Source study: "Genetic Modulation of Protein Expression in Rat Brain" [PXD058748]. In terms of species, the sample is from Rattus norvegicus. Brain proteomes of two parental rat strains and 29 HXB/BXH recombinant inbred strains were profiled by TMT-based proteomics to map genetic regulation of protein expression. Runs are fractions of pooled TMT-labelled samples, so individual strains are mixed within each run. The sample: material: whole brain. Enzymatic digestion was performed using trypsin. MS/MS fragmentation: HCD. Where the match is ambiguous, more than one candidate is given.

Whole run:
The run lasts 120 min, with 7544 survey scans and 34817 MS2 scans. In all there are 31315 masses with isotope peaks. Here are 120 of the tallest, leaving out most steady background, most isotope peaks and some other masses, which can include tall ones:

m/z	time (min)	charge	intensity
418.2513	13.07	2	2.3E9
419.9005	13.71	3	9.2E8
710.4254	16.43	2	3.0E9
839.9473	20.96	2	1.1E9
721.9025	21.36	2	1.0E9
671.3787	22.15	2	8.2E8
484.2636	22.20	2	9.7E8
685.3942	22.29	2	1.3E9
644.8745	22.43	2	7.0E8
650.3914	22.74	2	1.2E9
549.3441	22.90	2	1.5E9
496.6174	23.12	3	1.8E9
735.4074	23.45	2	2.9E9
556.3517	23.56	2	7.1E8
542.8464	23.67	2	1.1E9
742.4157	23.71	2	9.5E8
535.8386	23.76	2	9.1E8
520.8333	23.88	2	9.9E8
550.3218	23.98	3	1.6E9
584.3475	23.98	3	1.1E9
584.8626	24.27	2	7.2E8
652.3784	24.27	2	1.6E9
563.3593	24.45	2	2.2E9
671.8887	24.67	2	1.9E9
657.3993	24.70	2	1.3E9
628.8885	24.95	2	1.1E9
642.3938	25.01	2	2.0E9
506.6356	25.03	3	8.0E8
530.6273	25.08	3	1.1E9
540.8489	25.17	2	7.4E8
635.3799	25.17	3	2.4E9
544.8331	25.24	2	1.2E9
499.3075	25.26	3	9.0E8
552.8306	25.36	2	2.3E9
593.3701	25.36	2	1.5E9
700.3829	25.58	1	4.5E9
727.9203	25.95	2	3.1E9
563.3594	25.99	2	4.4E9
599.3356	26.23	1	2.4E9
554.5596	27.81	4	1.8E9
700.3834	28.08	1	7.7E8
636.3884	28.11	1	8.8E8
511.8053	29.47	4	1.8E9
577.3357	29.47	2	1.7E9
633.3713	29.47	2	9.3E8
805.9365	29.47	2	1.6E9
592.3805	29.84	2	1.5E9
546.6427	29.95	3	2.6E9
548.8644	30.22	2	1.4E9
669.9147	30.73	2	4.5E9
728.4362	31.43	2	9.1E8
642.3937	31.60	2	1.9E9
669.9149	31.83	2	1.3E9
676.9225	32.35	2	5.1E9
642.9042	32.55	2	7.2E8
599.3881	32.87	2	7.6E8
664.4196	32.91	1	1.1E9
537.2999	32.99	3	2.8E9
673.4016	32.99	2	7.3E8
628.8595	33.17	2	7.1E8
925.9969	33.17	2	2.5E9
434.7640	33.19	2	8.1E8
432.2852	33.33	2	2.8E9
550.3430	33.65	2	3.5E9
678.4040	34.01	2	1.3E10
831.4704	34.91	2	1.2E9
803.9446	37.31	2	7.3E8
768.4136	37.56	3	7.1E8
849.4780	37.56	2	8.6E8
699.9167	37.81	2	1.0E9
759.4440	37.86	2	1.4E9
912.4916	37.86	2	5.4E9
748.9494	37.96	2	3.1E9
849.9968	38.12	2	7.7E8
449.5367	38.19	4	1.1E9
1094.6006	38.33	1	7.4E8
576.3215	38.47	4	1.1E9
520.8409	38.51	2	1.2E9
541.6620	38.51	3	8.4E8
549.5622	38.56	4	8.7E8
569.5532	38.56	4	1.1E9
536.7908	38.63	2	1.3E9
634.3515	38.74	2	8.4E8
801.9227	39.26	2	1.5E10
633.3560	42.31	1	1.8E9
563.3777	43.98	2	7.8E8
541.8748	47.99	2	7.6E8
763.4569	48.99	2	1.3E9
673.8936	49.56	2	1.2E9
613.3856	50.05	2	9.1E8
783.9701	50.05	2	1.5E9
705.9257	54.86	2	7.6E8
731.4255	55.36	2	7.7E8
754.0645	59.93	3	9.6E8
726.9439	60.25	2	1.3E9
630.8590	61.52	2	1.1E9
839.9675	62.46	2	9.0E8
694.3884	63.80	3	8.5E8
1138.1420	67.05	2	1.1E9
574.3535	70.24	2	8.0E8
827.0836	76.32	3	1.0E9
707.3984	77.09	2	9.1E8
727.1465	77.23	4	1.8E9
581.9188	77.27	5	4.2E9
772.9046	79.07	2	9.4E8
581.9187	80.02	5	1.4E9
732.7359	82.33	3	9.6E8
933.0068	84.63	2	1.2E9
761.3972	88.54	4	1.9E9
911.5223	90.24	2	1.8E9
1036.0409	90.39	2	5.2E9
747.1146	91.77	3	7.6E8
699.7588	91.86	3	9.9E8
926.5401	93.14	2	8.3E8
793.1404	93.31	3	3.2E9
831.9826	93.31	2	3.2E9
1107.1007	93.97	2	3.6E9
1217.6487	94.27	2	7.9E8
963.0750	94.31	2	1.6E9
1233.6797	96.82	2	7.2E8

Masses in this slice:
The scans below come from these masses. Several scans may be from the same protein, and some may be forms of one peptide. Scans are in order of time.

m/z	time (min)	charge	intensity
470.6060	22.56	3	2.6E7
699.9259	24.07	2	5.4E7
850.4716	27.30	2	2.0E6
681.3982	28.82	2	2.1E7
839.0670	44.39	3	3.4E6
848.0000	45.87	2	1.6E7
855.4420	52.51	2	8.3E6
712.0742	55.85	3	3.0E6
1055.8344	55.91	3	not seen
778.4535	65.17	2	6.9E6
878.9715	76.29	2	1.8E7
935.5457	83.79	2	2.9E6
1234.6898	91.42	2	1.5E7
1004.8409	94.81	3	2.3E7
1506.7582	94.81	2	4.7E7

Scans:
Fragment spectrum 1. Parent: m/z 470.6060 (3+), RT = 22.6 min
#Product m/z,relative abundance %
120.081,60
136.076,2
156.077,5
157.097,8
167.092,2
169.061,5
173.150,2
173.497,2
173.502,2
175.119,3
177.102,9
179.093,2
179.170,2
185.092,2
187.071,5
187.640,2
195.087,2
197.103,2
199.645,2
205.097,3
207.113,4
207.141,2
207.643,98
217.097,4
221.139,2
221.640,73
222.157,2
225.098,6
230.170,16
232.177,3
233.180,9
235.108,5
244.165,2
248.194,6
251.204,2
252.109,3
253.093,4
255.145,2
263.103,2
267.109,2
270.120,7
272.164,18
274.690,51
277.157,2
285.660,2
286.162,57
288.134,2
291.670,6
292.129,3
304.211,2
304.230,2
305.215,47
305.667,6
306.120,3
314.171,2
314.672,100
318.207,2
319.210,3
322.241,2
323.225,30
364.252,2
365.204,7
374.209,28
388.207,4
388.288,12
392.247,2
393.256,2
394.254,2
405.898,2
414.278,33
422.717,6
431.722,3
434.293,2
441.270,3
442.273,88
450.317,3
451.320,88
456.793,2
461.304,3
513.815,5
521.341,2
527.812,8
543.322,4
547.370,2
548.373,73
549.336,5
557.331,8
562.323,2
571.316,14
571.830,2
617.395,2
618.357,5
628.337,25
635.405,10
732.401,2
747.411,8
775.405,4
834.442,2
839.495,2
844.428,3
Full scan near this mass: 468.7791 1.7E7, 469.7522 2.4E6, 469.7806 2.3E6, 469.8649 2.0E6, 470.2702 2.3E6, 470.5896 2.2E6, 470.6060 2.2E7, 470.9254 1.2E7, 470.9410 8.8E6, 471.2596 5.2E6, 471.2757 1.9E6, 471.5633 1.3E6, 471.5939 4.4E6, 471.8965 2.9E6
Explained peaks: 451.320 is y1 +K[TMTpro]; 548.373 is y2 +P; 274.690 is y2++; 635.405 is y3 +S; 318.207 is y3++; 839.495 is y5 +GF; 442.273 is b1 +[TMTpro]-H; 221.640 is b1++; 571.316 is b2 +E; 286.162 is b2++; 628.337 is b3 +G; 314.672 is b3++; 775.405 is b4 +F; 388.207 is b4++; 431.722 is b5++ +S; 434.293 is y1-NH3; 617.395 is y3-H2O; 277.157 is b2-H2O++; 305.667 is b3-H2O++; 844.428 is b5-H2O; 422.717 is b5-H2O++; 414.278 is a1; 543.322 is a2; 747.411 is a4; 157.097 is int SP-CO; 169.061 is int EG-H2O; 177.102 is int GF-CO; 185.092 is int SP; 187.071 is int EG; 205.097 is int GF; 207.113 is int FS-CO; 217.097 is int FS-H2O; 235.108 is int FS; 292.129 is int GFS; 120.081 is immonium F; 305.215 is tag ion
Candidates, best first:
1. [TMTpro]-HEGFSPK[TMTpro] [secure, 98%]
Protein: Sterile alpha motif domain-containing protein 14 (Samd14, Q5BJU3)

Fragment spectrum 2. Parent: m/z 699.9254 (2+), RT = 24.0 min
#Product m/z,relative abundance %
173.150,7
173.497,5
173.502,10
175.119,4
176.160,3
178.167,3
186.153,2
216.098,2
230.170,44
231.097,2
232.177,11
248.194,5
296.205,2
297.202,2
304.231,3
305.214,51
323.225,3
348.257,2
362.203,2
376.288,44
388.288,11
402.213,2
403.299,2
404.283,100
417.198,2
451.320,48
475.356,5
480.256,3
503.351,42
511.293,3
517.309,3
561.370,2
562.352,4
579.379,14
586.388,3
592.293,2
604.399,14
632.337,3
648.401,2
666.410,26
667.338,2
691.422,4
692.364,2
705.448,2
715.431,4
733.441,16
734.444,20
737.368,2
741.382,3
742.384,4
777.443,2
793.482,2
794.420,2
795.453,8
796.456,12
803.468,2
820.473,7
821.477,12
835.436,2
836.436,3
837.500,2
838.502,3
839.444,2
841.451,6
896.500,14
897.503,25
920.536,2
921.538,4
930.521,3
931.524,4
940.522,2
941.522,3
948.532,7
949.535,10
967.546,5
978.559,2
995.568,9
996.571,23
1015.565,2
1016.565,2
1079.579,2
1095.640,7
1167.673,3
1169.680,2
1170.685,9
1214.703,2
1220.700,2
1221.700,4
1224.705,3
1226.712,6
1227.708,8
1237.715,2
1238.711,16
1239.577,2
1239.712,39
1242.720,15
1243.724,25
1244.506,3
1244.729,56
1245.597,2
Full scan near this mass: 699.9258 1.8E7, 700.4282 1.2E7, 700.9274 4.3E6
Explained peaks: 451.320 is y1 +K[TMTpro]; 579.379 is y2 +Q; 666.410 is y3 +S; 795.453 is y4 +E; 896.500 is y5 +T; 995.568 is y6 +V; 404.283 is b1 +[TMTpro]-V; 503.351 is b2 +V; 604.399 is b3 +T; 733.441 is b4 +E; 820.473 is b5 +S; 948.532 is b6 +Q; 561.370 is y2-H2O; 562.352 is y2-NH3; 648.401 is y3-H2O; 777.443 is y4-H2O; 586.388 is b3-H2O; 715.431 is b4-H2O; 930.521 is b6-H2O; 376.288 is a1; 475.356 is a2; 705.448 is a4; 920.536 is a6; 216.098 is int SQ; 231.097 is int TE; 417.198 is int VTES; 305.214 is tag ion
Candidates, best first:
1. [TMTpro]-VVTESQK[TMTpro] [secure, 98%]
Protein: Peripherin (Prph, Q496Z5)

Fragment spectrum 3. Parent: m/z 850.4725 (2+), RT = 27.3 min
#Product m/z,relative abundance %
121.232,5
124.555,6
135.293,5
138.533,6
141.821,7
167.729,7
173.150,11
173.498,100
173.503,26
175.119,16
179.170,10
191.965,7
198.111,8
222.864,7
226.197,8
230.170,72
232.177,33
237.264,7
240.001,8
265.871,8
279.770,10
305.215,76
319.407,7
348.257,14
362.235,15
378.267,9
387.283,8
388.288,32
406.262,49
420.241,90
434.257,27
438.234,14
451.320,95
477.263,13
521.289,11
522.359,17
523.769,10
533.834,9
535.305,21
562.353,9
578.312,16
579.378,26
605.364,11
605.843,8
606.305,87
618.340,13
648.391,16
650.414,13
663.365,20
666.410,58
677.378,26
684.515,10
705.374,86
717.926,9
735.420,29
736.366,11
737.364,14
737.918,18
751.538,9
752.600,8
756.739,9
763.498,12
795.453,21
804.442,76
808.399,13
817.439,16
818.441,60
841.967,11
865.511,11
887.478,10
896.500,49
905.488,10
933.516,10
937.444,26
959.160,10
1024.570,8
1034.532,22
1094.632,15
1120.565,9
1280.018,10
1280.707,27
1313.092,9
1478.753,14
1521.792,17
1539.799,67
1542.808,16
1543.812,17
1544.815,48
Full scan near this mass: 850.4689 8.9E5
Relative to scan 2, the neutral mass is about 301.09 Da heavier. The peaks in common include that scan's y1, y2, y3, y4 and y5. Moved by the same mass: that scan's b1 to 705.374 (b4 here), b2 to 804.442 (b5 here), b3 to 905.488 (b6 here), b4 to 1034.532 (b7 here).
Explained peaks: 451.320 is y1 +K[TMTpro]; 579.378 is y2 +Q; 666.410 is y3 +S; 795.453 is y4 +E; 896.500 is y5 +T; 1094.632 is y7 +VV; 1280.707 is y9 +GE; 420.241 is b1 +[TMTpro]-D; 477.263 is b2 +G; 606.305 is b3 +E; 705.374 is b4 +V; 804.442 is b5 +V; 905.488 is b6 +T; 1034.532 is b7 +E; 562.353 is y2-NH3; 887.478 is b6-H2O; 578.312 is a3; 677.378 is a4; 305.215 is tag ion
Candidates, best first:
1. [TMTpro]-DGEVVTESQK[TMTpro] [secure, 99%]
Protein: Peripherin (Prph, Q496Z5)

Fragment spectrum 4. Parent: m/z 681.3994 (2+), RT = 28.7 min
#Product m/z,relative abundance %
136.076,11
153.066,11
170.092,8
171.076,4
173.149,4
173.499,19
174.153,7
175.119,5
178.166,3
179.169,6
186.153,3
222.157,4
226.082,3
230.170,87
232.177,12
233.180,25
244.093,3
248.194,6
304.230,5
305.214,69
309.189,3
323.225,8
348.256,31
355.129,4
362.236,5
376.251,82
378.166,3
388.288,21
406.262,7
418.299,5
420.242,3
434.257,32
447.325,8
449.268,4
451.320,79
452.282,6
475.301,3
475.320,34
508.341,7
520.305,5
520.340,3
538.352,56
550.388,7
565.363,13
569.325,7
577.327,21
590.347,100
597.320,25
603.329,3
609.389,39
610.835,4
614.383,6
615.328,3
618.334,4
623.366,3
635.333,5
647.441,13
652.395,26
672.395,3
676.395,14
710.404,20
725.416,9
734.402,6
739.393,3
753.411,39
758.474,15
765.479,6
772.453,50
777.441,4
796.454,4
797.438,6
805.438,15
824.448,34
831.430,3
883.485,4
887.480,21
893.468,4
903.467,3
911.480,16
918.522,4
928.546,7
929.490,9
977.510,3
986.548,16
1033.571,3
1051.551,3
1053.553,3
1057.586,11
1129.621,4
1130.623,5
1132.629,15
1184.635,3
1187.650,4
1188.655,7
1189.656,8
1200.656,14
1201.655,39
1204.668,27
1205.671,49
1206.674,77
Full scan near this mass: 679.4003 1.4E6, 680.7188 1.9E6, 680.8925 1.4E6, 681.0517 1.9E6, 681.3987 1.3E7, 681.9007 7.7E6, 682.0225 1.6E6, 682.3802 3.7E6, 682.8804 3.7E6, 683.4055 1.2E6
Explained peaks: 451.320 is y1 +K[TMTpro]; 538.352 is y2 +S; 609.389 is y3 +A; 772.453 is y4 +Y; 887.480 is y5 +D; 986.548 is y6 +V; 376.251 is b1 +[TMTpro]-A; 475.320 is b2 +V; 590.347 is b3 +D; 753.411 is b4 +Y; 824.448 is b5 +A; 911.480 is b6 +S; 520.340 is y2-H2O; 893.468 is b6-H2O; 348.256 is a1; 447.325 is a2; 725.416 is a4; 796.454 is a5; 883.485 is a6; 672.395 is precursor-H2O++; 378.166 is int VDY; 136.076 is immonium Y; 305.214 is tag ion
Candidates, best first:
1. [TMTpro]-AVDYASK[TMTpro] [secure, 98%]
Protein: Inter alpha-trypsin inhibitor, heavy chain 4 (Itih4, F7EYF5)

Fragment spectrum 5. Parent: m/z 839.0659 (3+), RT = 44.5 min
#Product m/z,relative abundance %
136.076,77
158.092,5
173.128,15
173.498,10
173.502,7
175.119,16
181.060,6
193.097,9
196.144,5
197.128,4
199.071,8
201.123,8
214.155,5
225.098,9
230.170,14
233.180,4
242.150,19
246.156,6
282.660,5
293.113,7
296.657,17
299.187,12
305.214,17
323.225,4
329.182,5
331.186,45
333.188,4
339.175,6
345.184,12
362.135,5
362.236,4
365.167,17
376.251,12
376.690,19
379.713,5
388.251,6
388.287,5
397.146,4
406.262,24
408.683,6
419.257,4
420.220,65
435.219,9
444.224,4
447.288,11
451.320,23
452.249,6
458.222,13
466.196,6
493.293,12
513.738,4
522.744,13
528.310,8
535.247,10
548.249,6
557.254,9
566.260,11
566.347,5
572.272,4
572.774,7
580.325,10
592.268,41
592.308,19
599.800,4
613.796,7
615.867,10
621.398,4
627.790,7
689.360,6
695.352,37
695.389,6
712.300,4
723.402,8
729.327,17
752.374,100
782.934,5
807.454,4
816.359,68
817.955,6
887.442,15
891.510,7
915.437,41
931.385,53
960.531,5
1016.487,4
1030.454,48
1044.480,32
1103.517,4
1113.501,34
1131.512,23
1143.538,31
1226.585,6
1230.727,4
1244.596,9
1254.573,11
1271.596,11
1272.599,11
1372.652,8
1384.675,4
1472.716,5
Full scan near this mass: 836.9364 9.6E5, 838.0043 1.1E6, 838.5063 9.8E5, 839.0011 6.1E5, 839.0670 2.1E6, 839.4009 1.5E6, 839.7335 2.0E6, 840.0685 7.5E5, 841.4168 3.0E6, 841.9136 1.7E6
Explained peaks: 175.119 is y1 +R; 246.156 is y2 +A; 333.188 is y3 +S; 420.220 is y4 +S; 535.247 is y5 +D; 592.268 is y6 +G; 729.327 is y7 +H; 365.167 is y7++; 816.359 is y8 +S; 408.683 is y8++; 931.385 is y9 +D; 466.196 is y9++; 1030.454 is y10 +V; 1143.538 is y11 +L; 572.272 is y11++; 1271.596 is y12 +Q; 1384.675 is y13 +L; 406.262 is b1 +[TMTpro]-T; 493.293 is b2 +S; 580.325 is b3 +S; 695.352 is b4 +D; 752.374 is b5 +G; 915.437 is b6 +Y; 1044.480 is b7 +E; 1131.512 is b8 +S; 1244.596 is b9 +L; 1372.652 is b10 +Q; 158.092 is y1-NH3; 712.300 is y7-NH3; 1254.573 is y12-NH3; 627.790 is y12-NH3++; 1113.501 is b8-H2O; 1226.585 is b9-H2O; 887.442 is a6; 1016.487 is a7; 1103.517 is a8; 173.128 is int SL-CO; 201.123 is int SL; 214.155 is int LQ-CO; 225.098 is int SH; 242.150 is int LQ; 293.113 is int YE; 329.182 is int SLQ; 397.146 is int DSHG; 458.222 is int ESLQ; 136.076 is immonium Y; 305.214 is tag ion; 1272.599 is y12 13C
Candidates, best first:
1. [TMTpro]-TSSDGYESLQLVDSHGDSSAR [secure, 99%]
Protein: Auxilin (Dnajc6, A0A8I6AMT9)

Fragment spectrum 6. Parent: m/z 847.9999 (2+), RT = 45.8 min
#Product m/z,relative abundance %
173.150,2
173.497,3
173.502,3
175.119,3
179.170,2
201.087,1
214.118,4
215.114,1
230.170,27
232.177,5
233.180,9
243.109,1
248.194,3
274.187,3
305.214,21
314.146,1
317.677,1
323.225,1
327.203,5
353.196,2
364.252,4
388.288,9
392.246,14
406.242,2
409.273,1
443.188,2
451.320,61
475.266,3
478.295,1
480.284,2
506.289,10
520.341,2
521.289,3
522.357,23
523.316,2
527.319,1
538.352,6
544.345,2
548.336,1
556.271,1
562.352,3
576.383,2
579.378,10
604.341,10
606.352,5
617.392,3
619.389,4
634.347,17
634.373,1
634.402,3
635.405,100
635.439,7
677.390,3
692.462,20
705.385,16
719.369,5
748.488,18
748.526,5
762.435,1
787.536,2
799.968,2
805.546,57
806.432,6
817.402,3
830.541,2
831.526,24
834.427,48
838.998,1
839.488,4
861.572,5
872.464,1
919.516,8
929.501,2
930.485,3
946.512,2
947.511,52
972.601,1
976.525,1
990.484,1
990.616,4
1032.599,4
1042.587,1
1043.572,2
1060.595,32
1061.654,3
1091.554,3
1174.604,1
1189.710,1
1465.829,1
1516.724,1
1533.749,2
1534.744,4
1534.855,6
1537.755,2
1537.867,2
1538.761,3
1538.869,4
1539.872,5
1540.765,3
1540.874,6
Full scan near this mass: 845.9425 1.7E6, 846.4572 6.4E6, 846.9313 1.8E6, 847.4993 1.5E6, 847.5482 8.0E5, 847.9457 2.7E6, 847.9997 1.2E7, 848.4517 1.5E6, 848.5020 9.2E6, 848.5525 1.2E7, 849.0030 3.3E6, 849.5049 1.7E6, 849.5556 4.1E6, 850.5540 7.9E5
Explained peaks: 451.320 is y1 +K[TMTpro]; 538.352 is y2 +S; 635.405 is y3 +P; 748.488 is y4 +L; 861.572 is y5 +L; 990.616 is y6 +E; 1061.654 is y7 +A; 1189.710 is y8 +Q; 392.246 is b1 +[TMTpro]-S; 506.289 is b2 +N; 634.347 is b3 +Q; 705.385 is b4 +A; 834.427 is b5 +E; 947.511 is b6 +L; 1060.595 is b7 +L; 520.341 is y2-H2O; 617.392 is y3-H2O; 972.601 is y6-H2O; 817.402 is b5-NH3; 929.501 is b6-H2O; 930.485 is b6-NH3; 1042.587 is b7-H2O; 1043.572 is b7-NH3; 364.252 is a1; 478.295 is a2; 606.352 is a3; 677.390 is a4; 806.432 is a5; 919.516 is a6; 1032.599 is a7; 838.998 is precursor-H2O++; 839.488 is precursor-NH3++; 201.087 is int AE; 215.114 is int NQ-CO; 243.109 is int NQ; 314.146 is int NQA; 443.188 is int NQAE; 305.214 is tag ion
Candidates, best first:
1. [TMTpro]-SNQAELLPSK[TMTpro] [secure, 99%]
Protein: Inter alpha-trypsin inhibitor, heavy chain 4 (Itih4, F7EYF5)

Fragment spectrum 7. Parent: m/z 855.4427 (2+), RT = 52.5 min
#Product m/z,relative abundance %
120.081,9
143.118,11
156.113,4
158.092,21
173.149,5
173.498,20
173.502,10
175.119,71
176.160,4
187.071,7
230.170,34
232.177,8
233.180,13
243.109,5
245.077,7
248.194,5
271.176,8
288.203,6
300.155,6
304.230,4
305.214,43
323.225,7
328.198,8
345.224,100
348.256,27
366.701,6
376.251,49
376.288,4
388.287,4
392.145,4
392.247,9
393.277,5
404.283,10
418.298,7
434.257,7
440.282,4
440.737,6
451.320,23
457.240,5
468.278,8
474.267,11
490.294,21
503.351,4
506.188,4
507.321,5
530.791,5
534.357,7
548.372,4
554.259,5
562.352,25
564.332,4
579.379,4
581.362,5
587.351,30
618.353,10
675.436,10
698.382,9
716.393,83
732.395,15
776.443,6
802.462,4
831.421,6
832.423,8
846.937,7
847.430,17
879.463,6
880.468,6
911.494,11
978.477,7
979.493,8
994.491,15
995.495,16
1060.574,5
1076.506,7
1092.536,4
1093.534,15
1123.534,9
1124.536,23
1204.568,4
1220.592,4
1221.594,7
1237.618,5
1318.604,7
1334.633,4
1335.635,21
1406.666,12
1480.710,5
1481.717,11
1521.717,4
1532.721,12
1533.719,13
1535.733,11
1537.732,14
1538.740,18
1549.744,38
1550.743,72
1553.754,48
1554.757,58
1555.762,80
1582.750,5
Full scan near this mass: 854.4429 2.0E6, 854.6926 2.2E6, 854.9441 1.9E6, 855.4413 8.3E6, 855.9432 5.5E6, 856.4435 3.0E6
Explained peaks: 175.119 is y1 +R; 288.203 is y2 +I; 345.224 is y3 +G; 474.267 is y4 +E; 587.351 is y5 +I; 716.393 is y6 +E; 831.421 is y7 +D; 1092.536 is y9 +NF; 1220.592 is y10 +Q; 1334.633 is y11 +N; 376.251 is b1 +[TMTpro]-A; 490.294 is b2 +N; 618.353 is b3 +Q; 732.395 is b4 +N; 879.463 is b5 +F; 994.491 is b6 +D; 1123.534 is b7 +E; 158.092 is y1-NH3; 271.176 is y2-NH3; 328.198 is y3-NH3; 457.240 is y4-NH3; 698.382 is y6-H2O; 348.256 is a1; 300.155 is int IEG; 392.145 is int FDE; 506.188 is int NFDE; 120.081 is immonium F; 305.214 is tag ion; 880.468 is b5 13C; 995.495 is b6 13C
Candidates, best first:
1. [TMTpro]-ANQNFDEIEGIR [secure, 99%]
Protein: Kinase D-interacting substrate of 220 kDa (Kidins220, Q9EQG6)

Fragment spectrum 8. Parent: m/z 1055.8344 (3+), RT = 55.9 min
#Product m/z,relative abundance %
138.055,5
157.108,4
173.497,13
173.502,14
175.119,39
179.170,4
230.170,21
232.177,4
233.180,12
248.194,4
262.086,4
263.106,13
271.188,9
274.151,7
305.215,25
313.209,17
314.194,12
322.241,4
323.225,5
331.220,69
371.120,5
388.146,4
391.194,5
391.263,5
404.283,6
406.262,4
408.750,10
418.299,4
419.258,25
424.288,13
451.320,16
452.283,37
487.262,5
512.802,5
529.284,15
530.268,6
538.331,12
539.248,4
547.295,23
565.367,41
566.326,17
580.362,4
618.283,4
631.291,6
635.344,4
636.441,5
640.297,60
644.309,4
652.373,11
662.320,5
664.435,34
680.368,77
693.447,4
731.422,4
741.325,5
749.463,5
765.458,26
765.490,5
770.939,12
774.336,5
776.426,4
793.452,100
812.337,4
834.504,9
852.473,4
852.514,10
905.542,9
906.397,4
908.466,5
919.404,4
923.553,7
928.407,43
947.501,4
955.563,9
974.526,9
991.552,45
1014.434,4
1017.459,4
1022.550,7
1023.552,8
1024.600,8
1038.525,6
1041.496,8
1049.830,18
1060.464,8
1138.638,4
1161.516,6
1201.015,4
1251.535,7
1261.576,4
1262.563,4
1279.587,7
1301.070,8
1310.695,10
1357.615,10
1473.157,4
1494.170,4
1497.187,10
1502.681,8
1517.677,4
Explained peaks: 175.119 is y1 +R; 331.220 is y2 +R; 547.295 is y4 +TD; 274.151 is y4++; 662.320 is y5 +D; 539.248 is y9++; 1279.587 is y11 +TT; 640.297 is y11++; 741.325 is y13++ +SD; 928.407 is y16++ +ITC[Carbamidomethyl]; 1014.434 is y18++ +GD; 1201.015 is y22++; 1251.535 is y23++ +T; 1301.070 is y24++ +V; 1357.615 is y25++ +L; 452.283 is b1 +[TMTpro]-F; 565.367 is b2 +L; 664.435 is b3 +V; 765.490 is b4 +T; 852.514 is b5 +S; 923.553 is b6 +A; 1024.600 is b7 +T; 1138.638 is b8 +N; 1310.695 is b10 +GD; 157.108 is y1-H2O; 313.209 is y2-H2O; 314.194 is y2-NH3; 529.284 is y4-H2O; 530.268 is y4-NH3; 644.309 is y5-H2O; 774.336 is y6-NH3; 1060.464 is y9-NH3; 1161.516 is y10-NH3; 1261.576 is y11-H2O; 1262.563 is y11-NH3; 631.291 is y11-H2O++; 812.337 is y14-H2O++; 919.404 is y16-H2O++; 834.504 is b5-H2O; 905.542 is b6-H2O; 424.288 is a1; 636.441 is a3; 1049.830 is precursor-H2O+++; 262.086 is int TC[Carbamidomethyl]; 388.146 is int TNGD; 305.215 is tag ion
Candidates, best first:
1. [TMTpro]-FLVTSATNGDITC[Carbamidomethyl]SDTTGTQEDTDRR [secure, 99%]
Protein: Kinase D-interacting substrate of 220 kDa (Kidins220, Q9EQG6)

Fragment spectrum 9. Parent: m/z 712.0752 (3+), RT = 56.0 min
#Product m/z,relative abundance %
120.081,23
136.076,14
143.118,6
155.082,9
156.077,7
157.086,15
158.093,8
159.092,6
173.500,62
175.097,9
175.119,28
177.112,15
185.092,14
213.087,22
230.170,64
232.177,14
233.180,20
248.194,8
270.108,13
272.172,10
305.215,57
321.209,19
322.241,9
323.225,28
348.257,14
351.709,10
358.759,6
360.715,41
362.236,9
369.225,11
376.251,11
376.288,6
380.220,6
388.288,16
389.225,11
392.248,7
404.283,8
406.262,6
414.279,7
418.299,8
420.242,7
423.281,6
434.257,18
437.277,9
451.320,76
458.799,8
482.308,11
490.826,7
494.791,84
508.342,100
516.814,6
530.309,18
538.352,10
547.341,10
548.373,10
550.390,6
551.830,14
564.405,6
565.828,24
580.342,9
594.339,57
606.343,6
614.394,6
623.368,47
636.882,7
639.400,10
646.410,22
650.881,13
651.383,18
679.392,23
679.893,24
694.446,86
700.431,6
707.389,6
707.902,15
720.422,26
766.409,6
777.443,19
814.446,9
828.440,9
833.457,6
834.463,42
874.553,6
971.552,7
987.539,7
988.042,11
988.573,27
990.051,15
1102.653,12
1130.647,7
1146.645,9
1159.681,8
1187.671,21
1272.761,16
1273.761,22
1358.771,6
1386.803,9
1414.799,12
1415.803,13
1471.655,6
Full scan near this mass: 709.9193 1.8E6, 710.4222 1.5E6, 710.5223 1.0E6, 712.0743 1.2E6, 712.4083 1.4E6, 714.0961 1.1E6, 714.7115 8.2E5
Explained peaks: 451.320 is y1 +K[TMTpro]; 508.342 is y2 +G; 623.368 is y3 +D; 720.422 is y4 +P; 360.715 is y4++; 777.443 is y5 +G; 389.225 is y5++; 834.463 is y6 +G; 1146.645 is y10; 437.277 is b5++; 988.573 is b6 +D; 494.791 is b6++; 530.309 is b7++ +A; 1130.647 is b8 +A; 565.828 is b8++; 1187.671 is b9 +G; 594.339 is b9++; 650.881 is b10++ +L; 679.392 is b11++ +G; 1414.799 is b12 +G; 707.902 is b12++; 606.343 is y3-NH3; 351.709 is y4-H2O++; 380.220 is y5-H2O++; 987.539 is y8-NH3; 614.394 is b3-NH3; 971.552 is b6-NH3; 1102.653 is a8; 1159.681 is a9; 1386.803 is a12; 155.082 is int GP; 185.092 is int PD-CO; 213.087 is int PD; 270.108 is int GPD; 305.215 is tag ion; 651.383 is b10++ 13C; 679.893 is b11++ 13C; 1415.803 is b12 13C
Candidates, best first:
1. [TMTpro]-RLGIEDAAGLGGPDGK[TMTpro] [secure, 99%]
Protein: Voltage-gated potassium channel KCNC2 (Kcnc2, P22462)

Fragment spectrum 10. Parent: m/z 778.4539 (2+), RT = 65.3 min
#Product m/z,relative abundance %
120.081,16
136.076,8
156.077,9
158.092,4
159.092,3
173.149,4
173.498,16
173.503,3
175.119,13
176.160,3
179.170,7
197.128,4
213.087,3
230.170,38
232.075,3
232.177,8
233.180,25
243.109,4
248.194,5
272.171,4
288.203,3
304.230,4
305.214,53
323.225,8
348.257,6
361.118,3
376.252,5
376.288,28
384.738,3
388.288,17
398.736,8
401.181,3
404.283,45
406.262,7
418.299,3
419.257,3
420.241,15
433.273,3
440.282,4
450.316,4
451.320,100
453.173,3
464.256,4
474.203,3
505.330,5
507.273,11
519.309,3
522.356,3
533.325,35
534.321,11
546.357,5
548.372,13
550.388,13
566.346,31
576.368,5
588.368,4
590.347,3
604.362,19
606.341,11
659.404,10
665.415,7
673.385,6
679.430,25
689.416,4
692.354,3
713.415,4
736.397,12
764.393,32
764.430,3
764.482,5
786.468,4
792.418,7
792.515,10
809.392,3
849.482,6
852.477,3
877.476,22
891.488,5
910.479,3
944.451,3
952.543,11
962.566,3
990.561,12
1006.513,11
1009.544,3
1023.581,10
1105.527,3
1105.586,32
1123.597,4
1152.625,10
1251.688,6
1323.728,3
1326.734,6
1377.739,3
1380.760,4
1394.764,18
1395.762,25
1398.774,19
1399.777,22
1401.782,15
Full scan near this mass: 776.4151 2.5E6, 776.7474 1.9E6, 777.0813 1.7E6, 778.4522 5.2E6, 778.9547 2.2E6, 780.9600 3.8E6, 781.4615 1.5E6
Explained peaks: 451.320 is y1 +K[TMTpro]; 566.346 is y2 +D; 679.430 is y3 +L; 792.515 is y4 +L; 952.543 is y5 +C[Carbamidomethyl]; 1023.581 is y6 +A; 1152.625 is y7 +E; 404.283 is b1 +[TMTpro]-V; 533.325 is b2 +E; 604.362 is b3 +A; 764.393 is b4 +C[Carbamidomethyl]; 877.476 is b5 +L; 990.561 is b6 +L; 1105.586 is b7 +D; 376.288 is a1; 505.330 is a2; 576.368 is a3; 736.397 is a4; 849.482 is a5; 962.566 is a6; 361.118 is int EAC[Carbamidomethyl]; 474.203 is int EAC[Carbamidomethyl]L; 305.214 is tag ion
Candidates, best first:
1. [TMTpro]-VEAC[Carbamidomethyl]LLDK[TMTpro] [secure, 99%]
Protein: Gamma-interferon-inducible lysosomal thiol reductase (Ifi30, Q499T2)

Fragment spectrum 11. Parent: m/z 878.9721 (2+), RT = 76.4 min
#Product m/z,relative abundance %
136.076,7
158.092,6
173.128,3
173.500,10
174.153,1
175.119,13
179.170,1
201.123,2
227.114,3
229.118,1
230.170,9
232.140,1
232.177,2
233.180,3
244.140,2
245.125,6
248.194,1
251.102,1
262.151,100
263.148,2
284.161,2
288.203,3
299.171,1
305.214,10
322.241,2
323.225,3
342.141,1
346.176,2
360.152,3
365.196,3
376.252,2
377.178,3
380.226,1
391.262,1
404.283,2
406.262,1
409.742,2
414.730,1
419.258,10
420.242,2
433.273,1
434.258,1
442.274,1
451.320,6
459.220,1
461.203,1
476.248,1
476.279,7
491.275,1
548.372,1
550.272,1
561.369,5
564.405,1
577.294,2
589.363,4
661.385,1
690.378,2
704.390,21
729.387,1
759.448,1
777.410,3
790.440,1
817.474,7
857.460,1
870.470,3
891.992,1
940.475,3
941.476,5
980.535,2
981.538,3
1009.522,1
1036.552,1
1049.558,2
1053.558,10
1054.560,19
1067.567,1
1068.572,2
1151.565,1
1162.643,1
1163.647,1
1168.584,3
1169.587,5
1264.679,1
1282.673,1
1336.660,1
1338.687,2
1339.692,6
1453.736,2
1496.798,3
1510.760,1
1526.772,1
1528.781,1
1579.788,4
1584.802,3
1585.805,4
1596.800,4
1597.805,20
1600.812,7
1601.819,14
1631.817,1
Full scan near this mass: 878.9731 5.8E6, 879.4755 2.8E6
Explained peaks: 175.119 is y1 +R; 262.151 is y2 +S; 377.178 is y3 +D; 476.248 is y4 +V; 577.294 is y5 +T; 690.378 is y6 +L; 777.410 is y7 +S; 940.475 is y8 +Y; 1053.558 is y9 +I; 1168.584 is y10 +D; 1338.687 is y12 +GI; 419.258 is b1 +[TMTpro]-N; 476.279 is b2 +G; 589.363 is b3 +I; 704.390 is b4 +D; 817.474 is b5 +I; 980.535 is b6 +Y; 1067.567 is b7 +S; 158.092 is y1-NH3; 244.140 is y2-H2O; 245.125 is y2-NH3; 360.152 is y3-NH3; 459.220 is y4-NH3; 1151.565 is y10-NH3; 1049.558 is b7-H2O; 1162.643 is b8-H2O; 1264.679 is b9-NH3; 391.262 is a1; 561.369 is a3; 173.128 is int SL-CO; 201.123 is int SL; 229.118 is int ID; 251.102 is int YS; 136.076 is immonium Y; 305.214 is tag ion; 981.538 is b6 13C; 1163.647 is b8-H2O 13C
Candidates, best first:
1. [TMTpro]-NGIDIYSLTVDSR [secure, 99%]
Protein: Inter alpha-trypsin inhibitor, heavy chain 4 (Itih4, F7EYF5)

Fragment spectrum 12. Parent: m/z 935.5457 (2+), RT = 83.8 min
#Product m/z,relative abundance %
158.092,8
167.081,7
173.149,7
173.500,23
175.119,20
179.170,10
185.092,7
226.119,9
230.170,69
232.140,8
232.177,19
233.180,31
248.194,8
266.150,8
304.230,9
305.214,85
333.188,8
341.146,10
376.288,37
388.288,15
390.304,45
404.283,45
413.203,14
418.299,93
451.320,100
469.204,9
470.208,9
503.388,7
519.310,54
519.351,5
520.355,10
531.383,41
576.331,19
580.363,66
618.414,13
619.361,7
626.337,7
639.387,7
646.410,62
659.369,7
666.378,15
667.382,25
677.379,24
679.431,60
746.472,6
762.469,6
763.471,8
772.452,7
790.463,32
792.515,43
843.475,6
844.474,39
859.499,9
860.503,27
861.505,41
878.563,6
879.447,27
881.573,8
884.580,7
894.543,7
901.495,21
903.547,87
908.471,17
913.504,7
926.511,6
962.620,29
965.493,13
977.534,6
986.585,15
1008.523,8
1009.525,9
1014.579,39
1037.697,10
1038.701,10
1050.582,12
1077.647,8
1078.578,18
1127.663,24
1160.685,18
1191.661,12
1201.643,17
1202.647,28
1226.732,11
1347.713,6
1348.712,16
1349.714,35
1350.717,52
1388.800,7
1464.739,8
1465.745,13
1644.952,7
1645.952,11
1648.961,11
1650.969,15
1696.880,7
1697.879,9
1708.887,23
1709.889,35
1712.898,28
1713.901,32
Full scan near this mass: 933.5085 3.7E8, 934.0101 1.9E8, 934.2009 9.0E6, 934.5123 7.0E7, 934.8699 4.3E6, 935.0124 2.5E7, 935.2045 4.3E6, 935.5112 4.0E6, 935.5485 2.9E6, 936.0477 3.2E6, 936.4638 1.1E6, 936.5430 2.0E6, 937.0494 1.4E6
Explained peaks: 451.320 is y1 +K[TMTpro]; 580.363 is y2 +E; 679.431 is y3 +V; 792.515 is y4 +I; 962.620 is y6 +GI; 1077.647 is y7 +D; 418.299 is b1 +[TMTpro]-L; 531.383 is b2 +L; 646.410 is b3 +D; 908.471 is b5 +M[Oxidation]D; 965.493 is b6 +G; 1078.578 is b7 +I; 1191.661 is b8 +I; 1160.685 is y8-CH4SO; 1388.800 is y10-CH4SO; 844.474 is b5-CH4SO; 901.495 is b6-CH4SO; 1014.579 is b7-CH4SO; 1127.663 is b8-CH4SO; 1226.732 is b9-CH4SO; 390.304 is a1; 503.388 is a2; 618.414 is a3; 1050.582 is a7; 903.547 is precursor-CH4SO++; 305.214 is tag ion
Candidates, best first:
1. [TMTpro]-LLDM[Oxidation]DGIIVEK[TMTpro] [secure, 99%]
Protein: Eukaryotic translation initiation factor 3 subunit A (Eif3a, Q1JU68)
Probable co-eluting peptide: [TMTpro]-VGDTIPSVEVFEGEPGK[TMTpro]K[TMTpro], charge 3, m/z 934.20; its peaks: 576.331 is b3; 677.379 is b4; 790.463 is b5; 1037.697 is y4

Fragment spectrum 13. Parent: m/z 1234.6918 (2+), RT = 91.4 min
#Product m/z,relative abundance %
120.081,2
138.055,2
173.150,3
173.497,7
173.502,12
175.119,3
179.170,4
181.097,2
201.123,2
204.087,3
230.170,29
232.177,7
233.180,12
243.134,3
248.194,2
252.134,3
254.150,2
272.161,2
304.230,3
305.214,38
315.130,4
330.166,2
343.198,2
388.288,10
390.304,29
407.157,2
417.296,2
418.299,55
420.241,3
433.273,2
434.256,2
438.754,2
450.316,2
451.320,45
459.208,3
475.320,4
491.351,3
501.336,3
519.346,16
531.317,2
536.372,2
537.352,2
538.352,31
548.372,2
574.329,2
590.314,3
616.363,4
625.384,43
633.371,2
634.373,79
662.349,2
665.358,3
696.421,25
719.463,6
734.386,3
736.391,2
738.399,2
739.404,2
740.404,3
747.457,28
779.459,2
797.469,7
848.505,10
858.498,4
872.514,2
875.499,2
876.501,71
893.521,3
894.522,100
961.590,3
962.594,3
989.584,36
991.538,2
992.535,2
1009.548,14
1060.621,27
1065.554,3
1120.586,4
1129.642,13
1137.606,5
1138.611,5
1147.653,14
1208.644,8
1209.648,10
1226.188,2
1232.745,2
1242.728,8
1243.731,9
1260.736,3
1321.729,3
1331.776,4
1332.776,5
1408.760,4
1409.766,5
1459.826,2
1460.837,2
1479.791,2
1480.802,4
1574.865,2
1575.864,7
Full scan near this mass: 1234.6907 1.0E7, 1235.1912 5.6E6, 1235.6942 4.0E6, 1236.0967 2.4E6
Explained peaks: 451.320 is y1 +K[TMTpro]; 538.352 is y2 +S; 625.384 is y3 +S; 696.421 is y4 +A; 797.469 is y5 +T; 894.522 is y6 +P; 1009.548 is y7 +D; 1137.606 is y8 +Q; 1208.644 is y9 +A; 1321.729 is y10 +L; 1408.760 is y11 +S; 1479.791 is y12 +A; 740.404 is y12++; 418.299 is b1 +[TMTpro]-L; 519.346 is b2 +T; 634.373 is b3 +D; 747.457 is b4 +L; 876.501 is b5 +E; 989.584 is b6 +L; 1060.621 is b7 +A; 1147.653 is b8 +S; 1260.736 is b9 +L; 1331.776 is b10 +A; 1459.826 is b11 +Q; 1574.865 is b12 +D; 779.459 is y5-H2O; 991.538 is y7-H2O; 1120.586 is y8-NH3; 1575.864 is y13-NH3; 501.336 is b2-H2O; 616.363 is b3-H2O; 1129.642 is b8-H2O; 1242.728 is b9-H2O; 390.304 is a1; 491.351 is a2; 719.463 is a4; 848.505 is a5; 961.590 is a6; 1232.745 is a9; 1226.188 is precursor-NH3++; 201.123 is int SL; 243.134 is int LE; 254.150 is int LAS-H2O; 272.161 is int LAS; 315.130 is int AQD; 330.166 is int TDL; 343.198 is int ASLA; 459.208 is int TDLE; 305.214 is tag ion; 962.594 is a6 13C; 992.535 is y7-H2O 13C; 1138.611 is y8 13C; 1209.648 is y9 13C; 1243.731 is b9-H2O 13C; 1332.776 is b10 13C; 1409.766 is y11 13C; 1460.837 is b11 13C
Candidates, best first:
1. [TMTpro]-LTDLELASLAQDPTASSK[TMTpro] [secure, 99%]
Protein: Ectopic P-granules 5 autophagy tethering factor (Epg5, A0A0G2JZ84)

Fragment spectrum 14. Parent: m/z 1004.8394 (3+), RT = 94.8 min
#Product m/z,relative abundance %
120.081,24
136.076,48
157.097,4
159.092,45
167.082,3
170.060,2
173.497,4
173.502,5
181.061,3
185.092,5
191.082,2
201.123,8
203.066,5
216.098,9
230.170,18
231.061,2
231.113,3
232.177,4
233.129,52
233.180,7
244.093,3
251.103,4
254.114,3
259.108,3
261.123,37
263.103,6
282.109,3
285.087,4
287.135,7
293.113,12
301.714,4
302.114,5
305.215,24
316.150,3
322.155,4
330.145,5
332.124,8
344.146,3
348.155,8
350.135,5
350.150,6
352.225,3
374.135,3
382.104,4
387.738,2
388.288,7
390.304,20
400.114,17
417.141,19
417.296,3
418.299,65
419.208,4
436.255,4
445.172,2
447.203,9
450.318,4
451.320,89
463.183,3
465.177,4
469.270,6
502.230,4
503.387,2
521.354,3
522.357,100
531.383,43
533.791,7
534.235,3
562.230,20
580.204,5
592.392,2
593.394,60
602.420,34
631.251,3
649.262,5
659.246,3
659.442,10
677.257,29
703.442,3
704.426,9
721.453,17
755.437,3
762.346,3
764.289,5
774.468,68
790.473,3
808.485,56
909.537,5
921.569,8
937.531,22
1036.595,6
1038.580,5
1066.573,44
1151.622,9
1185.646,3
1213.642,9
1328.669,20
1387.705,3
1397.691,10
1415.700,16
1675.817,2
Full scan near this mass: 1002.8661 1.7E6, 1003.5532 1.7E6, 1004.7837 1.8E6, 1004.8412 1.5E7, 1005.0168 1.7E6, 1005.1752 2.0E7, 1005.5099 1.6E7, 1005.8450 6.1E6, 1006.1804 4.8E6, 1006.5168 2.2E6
Explained peaks: 451.320 is y1 +K[TMTpro]; 522.357 is y2 +A; 593.394 is y3 +A; 721.453 is y4 +Q; 808.485 is y5 +S; 921.569 is y6 +I; 1036.595 is y7 +D; 1151.622 is y8 +D; 418.299 is b1 +[TMTpro]-I; 531.383 is b2 +L; 602.420 is b3 +A; 659.442 is b4 +G; 774.468 is b5 +D; 937.531 is b6 +Y; 1066.573 is b7 +E; 1213.642 is b8 +F; 1328.669 is b9 +D; 1415.700 is b10 +S; 1675.817 is b12 +PY; 703.442 is y4-H2O; 704.426 is y4-NH3; 790.473 is y5-H2O; 1397.691 is b10-H2O; 390.304 is a1; 503.387 is a2; 909.537 is a6; 1038.580 is a7; 1185.646 is a8; 1387.705 is a10; 157.097 is int SP-CO; 167.082 is int SP-H2O; 185.092 is int SP; 201.123 is int IS; 203.066 is int DS; 216.098 is int SQ; 231.061 is int DD; 233.129 is int PY-CO; 244.093 is int AGD; 261.123 is int PY; 263.103 is int FD; 287.135 is int SQA; 293.113 is int YE; 302.114 is int WD; 316.150 is int DIS; 322.155 is int YW-CO; 330.145 is int SPY-H2O; 332.124 is int FDS-H2O; 344.146 is int DDI; 348.155 is int SPY; 350.135 is int FDS; 350.150 is int YW; 417.141 is int WDD; 447.203 is int PYW; 463.183 is int DSPY; 465.177 is int YWD; 534.235 is int SPYW; 562.230 is int PYWD; 580.204 is int YWDD; 677.257 is int PYWDD; 120.081 is immonium F; 136.076 is immonium Y; 159.092 is immonium W; 305.215 is tag ion
Candidates, best first:
1. [TMTpro]-ILAGDYEFDSPYWDDISQAAK[TMTpro] [secure, 99%]
Protein: CaM kinase-like vesicle-associated protein (Camkv, Q63092)

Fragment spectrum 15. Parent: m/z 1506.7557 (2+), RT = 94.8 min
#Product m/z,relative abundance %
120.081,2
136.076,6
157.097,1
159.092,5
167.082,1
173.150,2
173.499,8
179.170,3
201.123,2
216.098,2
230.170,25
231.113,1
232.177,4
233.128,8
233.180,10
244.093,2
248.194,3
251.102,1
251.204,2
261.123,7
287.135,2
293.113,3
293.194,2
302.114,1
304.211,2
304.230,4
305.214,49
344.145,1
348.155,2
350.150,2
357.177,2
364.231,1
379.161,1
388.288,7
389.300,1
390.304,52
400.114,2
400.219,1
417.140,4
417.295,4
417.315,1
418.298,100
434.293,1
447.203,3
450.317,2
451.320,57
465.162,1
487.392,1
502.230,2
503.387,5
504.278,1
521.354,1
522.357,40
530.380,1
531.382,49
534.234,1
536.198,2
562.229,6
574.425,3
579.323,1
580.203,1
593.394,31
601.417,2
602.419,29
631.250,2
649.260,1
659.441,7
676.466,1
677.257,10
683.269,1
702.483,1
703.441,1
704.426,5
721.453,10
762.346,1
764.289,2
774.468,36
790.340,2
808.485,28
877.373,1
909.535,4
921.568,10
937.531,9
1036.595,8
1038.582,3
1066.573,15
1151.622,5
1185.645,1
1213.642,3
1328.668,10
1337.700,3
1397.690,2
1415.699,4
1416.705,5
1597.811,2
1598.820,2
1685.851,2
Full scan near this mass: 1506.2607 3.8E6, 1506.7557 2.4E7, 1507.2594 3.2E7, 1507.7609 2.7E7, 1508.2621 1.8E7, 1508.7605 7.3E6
The same neutral mass as scan 14, at another charge and at about the same time. The peaks in common include scan 14's y1, y2, y3, y4, y5, y6, y7 and y8.
Explained peaks: 451.320 is y1 +K[TMTpro]; 522.357 is y2 +A; 593.394 is y3 +A; 721.453 is y4 +Q; 808.485 is y5 +S; 921.568 is y6 +I; 1036.595 is y7 +D; 1151.622 is y8 +D; 1337.700 is y9 +W; 1597.811 is y11 +PY; 418.298 is b1 +[TMTpro]-I; 531.382 is b2 +L; 602.419 is b3 +A; 659.441 is b4 +G; 774.468 is b5 +D; 937.531 is b6 +Y; 1066.573 is b7 +E; 1213.642 is b8 +F; 1328.668 is b9 +D; 1415.699 is b10 +S; 434.293 is y1-NH3; 703.441 is y4-H2O; 704.426 is y4-NH3; 1397.690 is b10-H2O; 390.304 is a1; 503.387 is a2; 574.425 is a3; 909.535 is a6; 1038.582 is a7; 1185.645 is a8; 201.123 is int IS; 216.098 is int SQ; 233.128 is int PY-CO; 244.093 is int AGD; 261.123 is int PY; 287.135 is int SQA; 293.113 is int YE; 302.114 is int WD; 344.145 is int DDI; 348.155 is int SPY; 350.150 is int YW; 357.177 is int LAGD; 400.219 is int ISQA; 417.140 is int WDD; 447.203 is int PYW; 465.162 is int GDYE; 534.234 is int SPYW; 562.229 is int PYWD; 580.203 is int YWDD; 677.257 is int PYWDD; 790.340 is int PYWDDI; 120.081 is immonium F; 136.076 is immonium Y; 159.092 is immonium W; 305.214 is tag ion; 1416.705 is b10 13C; 1598.820 is y11 13C
Candidates, best first:
1. [TMTpro]-ILAGDYEFDSPYWDDISQAAK[TMTpro] [secure, 99%]
Protein: CaM kinase-like vesicle-associated protein (Camkv, Q63092)

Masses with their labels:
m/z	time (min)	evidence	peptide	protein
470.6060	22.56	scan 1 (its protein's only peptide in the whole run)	[TMTpro]-HEGFSPK[TMTpro]	Samd14 (rests on one peptide)
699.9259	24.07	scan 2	[TMTpro]-VVTESQK[TMTpro]	Prph
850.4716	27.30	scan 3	[TMTpro]-DGEVVTESQK[TMTpro]	Prph
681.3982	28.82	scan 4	[TMTpro]-AVDYASK[TMTpro]	Itih4
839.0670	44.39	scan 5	[TMTpro]-TSSDGYESLQLVDSHGDSSAR	Dnajc6
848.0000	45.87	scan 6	[TMTpro]-SNQAELLPSK[TMTpro]	Itih4
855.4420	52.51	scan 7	[TMTpro]-ANQNFDEIEGIR	Kidins220
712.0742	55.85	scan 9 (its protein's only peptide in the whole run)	[TMTpro]-RLGIEDAAGLGGPDGK[TMTpro]	Kcnc2 (rests on one peptide)
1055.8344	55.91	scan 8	[TMTpro]-FLVTSATNGDITC[Carbamidomethyl]SDTTGTQEDTDRR	Kidins220
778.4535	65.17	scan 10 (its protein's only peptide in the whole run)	[TMTpro]-VEAC[Carbamidomethyl]LLDK[TMTpro]	Ifi30 (rests on one peptide)
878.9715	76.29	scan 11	[TMTpro]-NGIDIYSLTVDSR	Itih4
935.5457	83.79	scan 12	[TMTpro]-LLDM[Oxidation]DGIIVEK[TMTpro]	Eif3a
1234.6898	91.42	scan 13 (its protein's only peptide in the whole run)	[TMTpro]-LTDLELASLAQDPTASSK[TMTpro]	Epg5 (rests on one peptide)
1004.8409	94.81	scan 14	[TMTpro]-ILAGDYEFDSPYWDDISQAAK[TMTpro]	Camkv
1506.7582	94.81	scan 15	[TMTpro]-ILAGDYEFDSPYWDDISQAAK[TMTpro]	Camkv

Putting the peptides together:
- Scans 2 and 3: 2 peptides of Peripherin (Prph, Q496Z5). These scans cover residues 444-453 of its 467 residues.
- Scans 4, 6 and 11: 3 peptides of Inter alpha-trypsin inhibitor, heavy chain 4 (Itih4, F7EYF5). These scans cover residues 31-43, 337-343 and 366-375 of its 933 residues.
- Scans 7 and 8: 2 peptides of Kinase D-interacting substrate of 220 kDa (Kidins220, Q9EQG6). These scans cover residues 855-880 and 1687-1698 of its 1762 residues.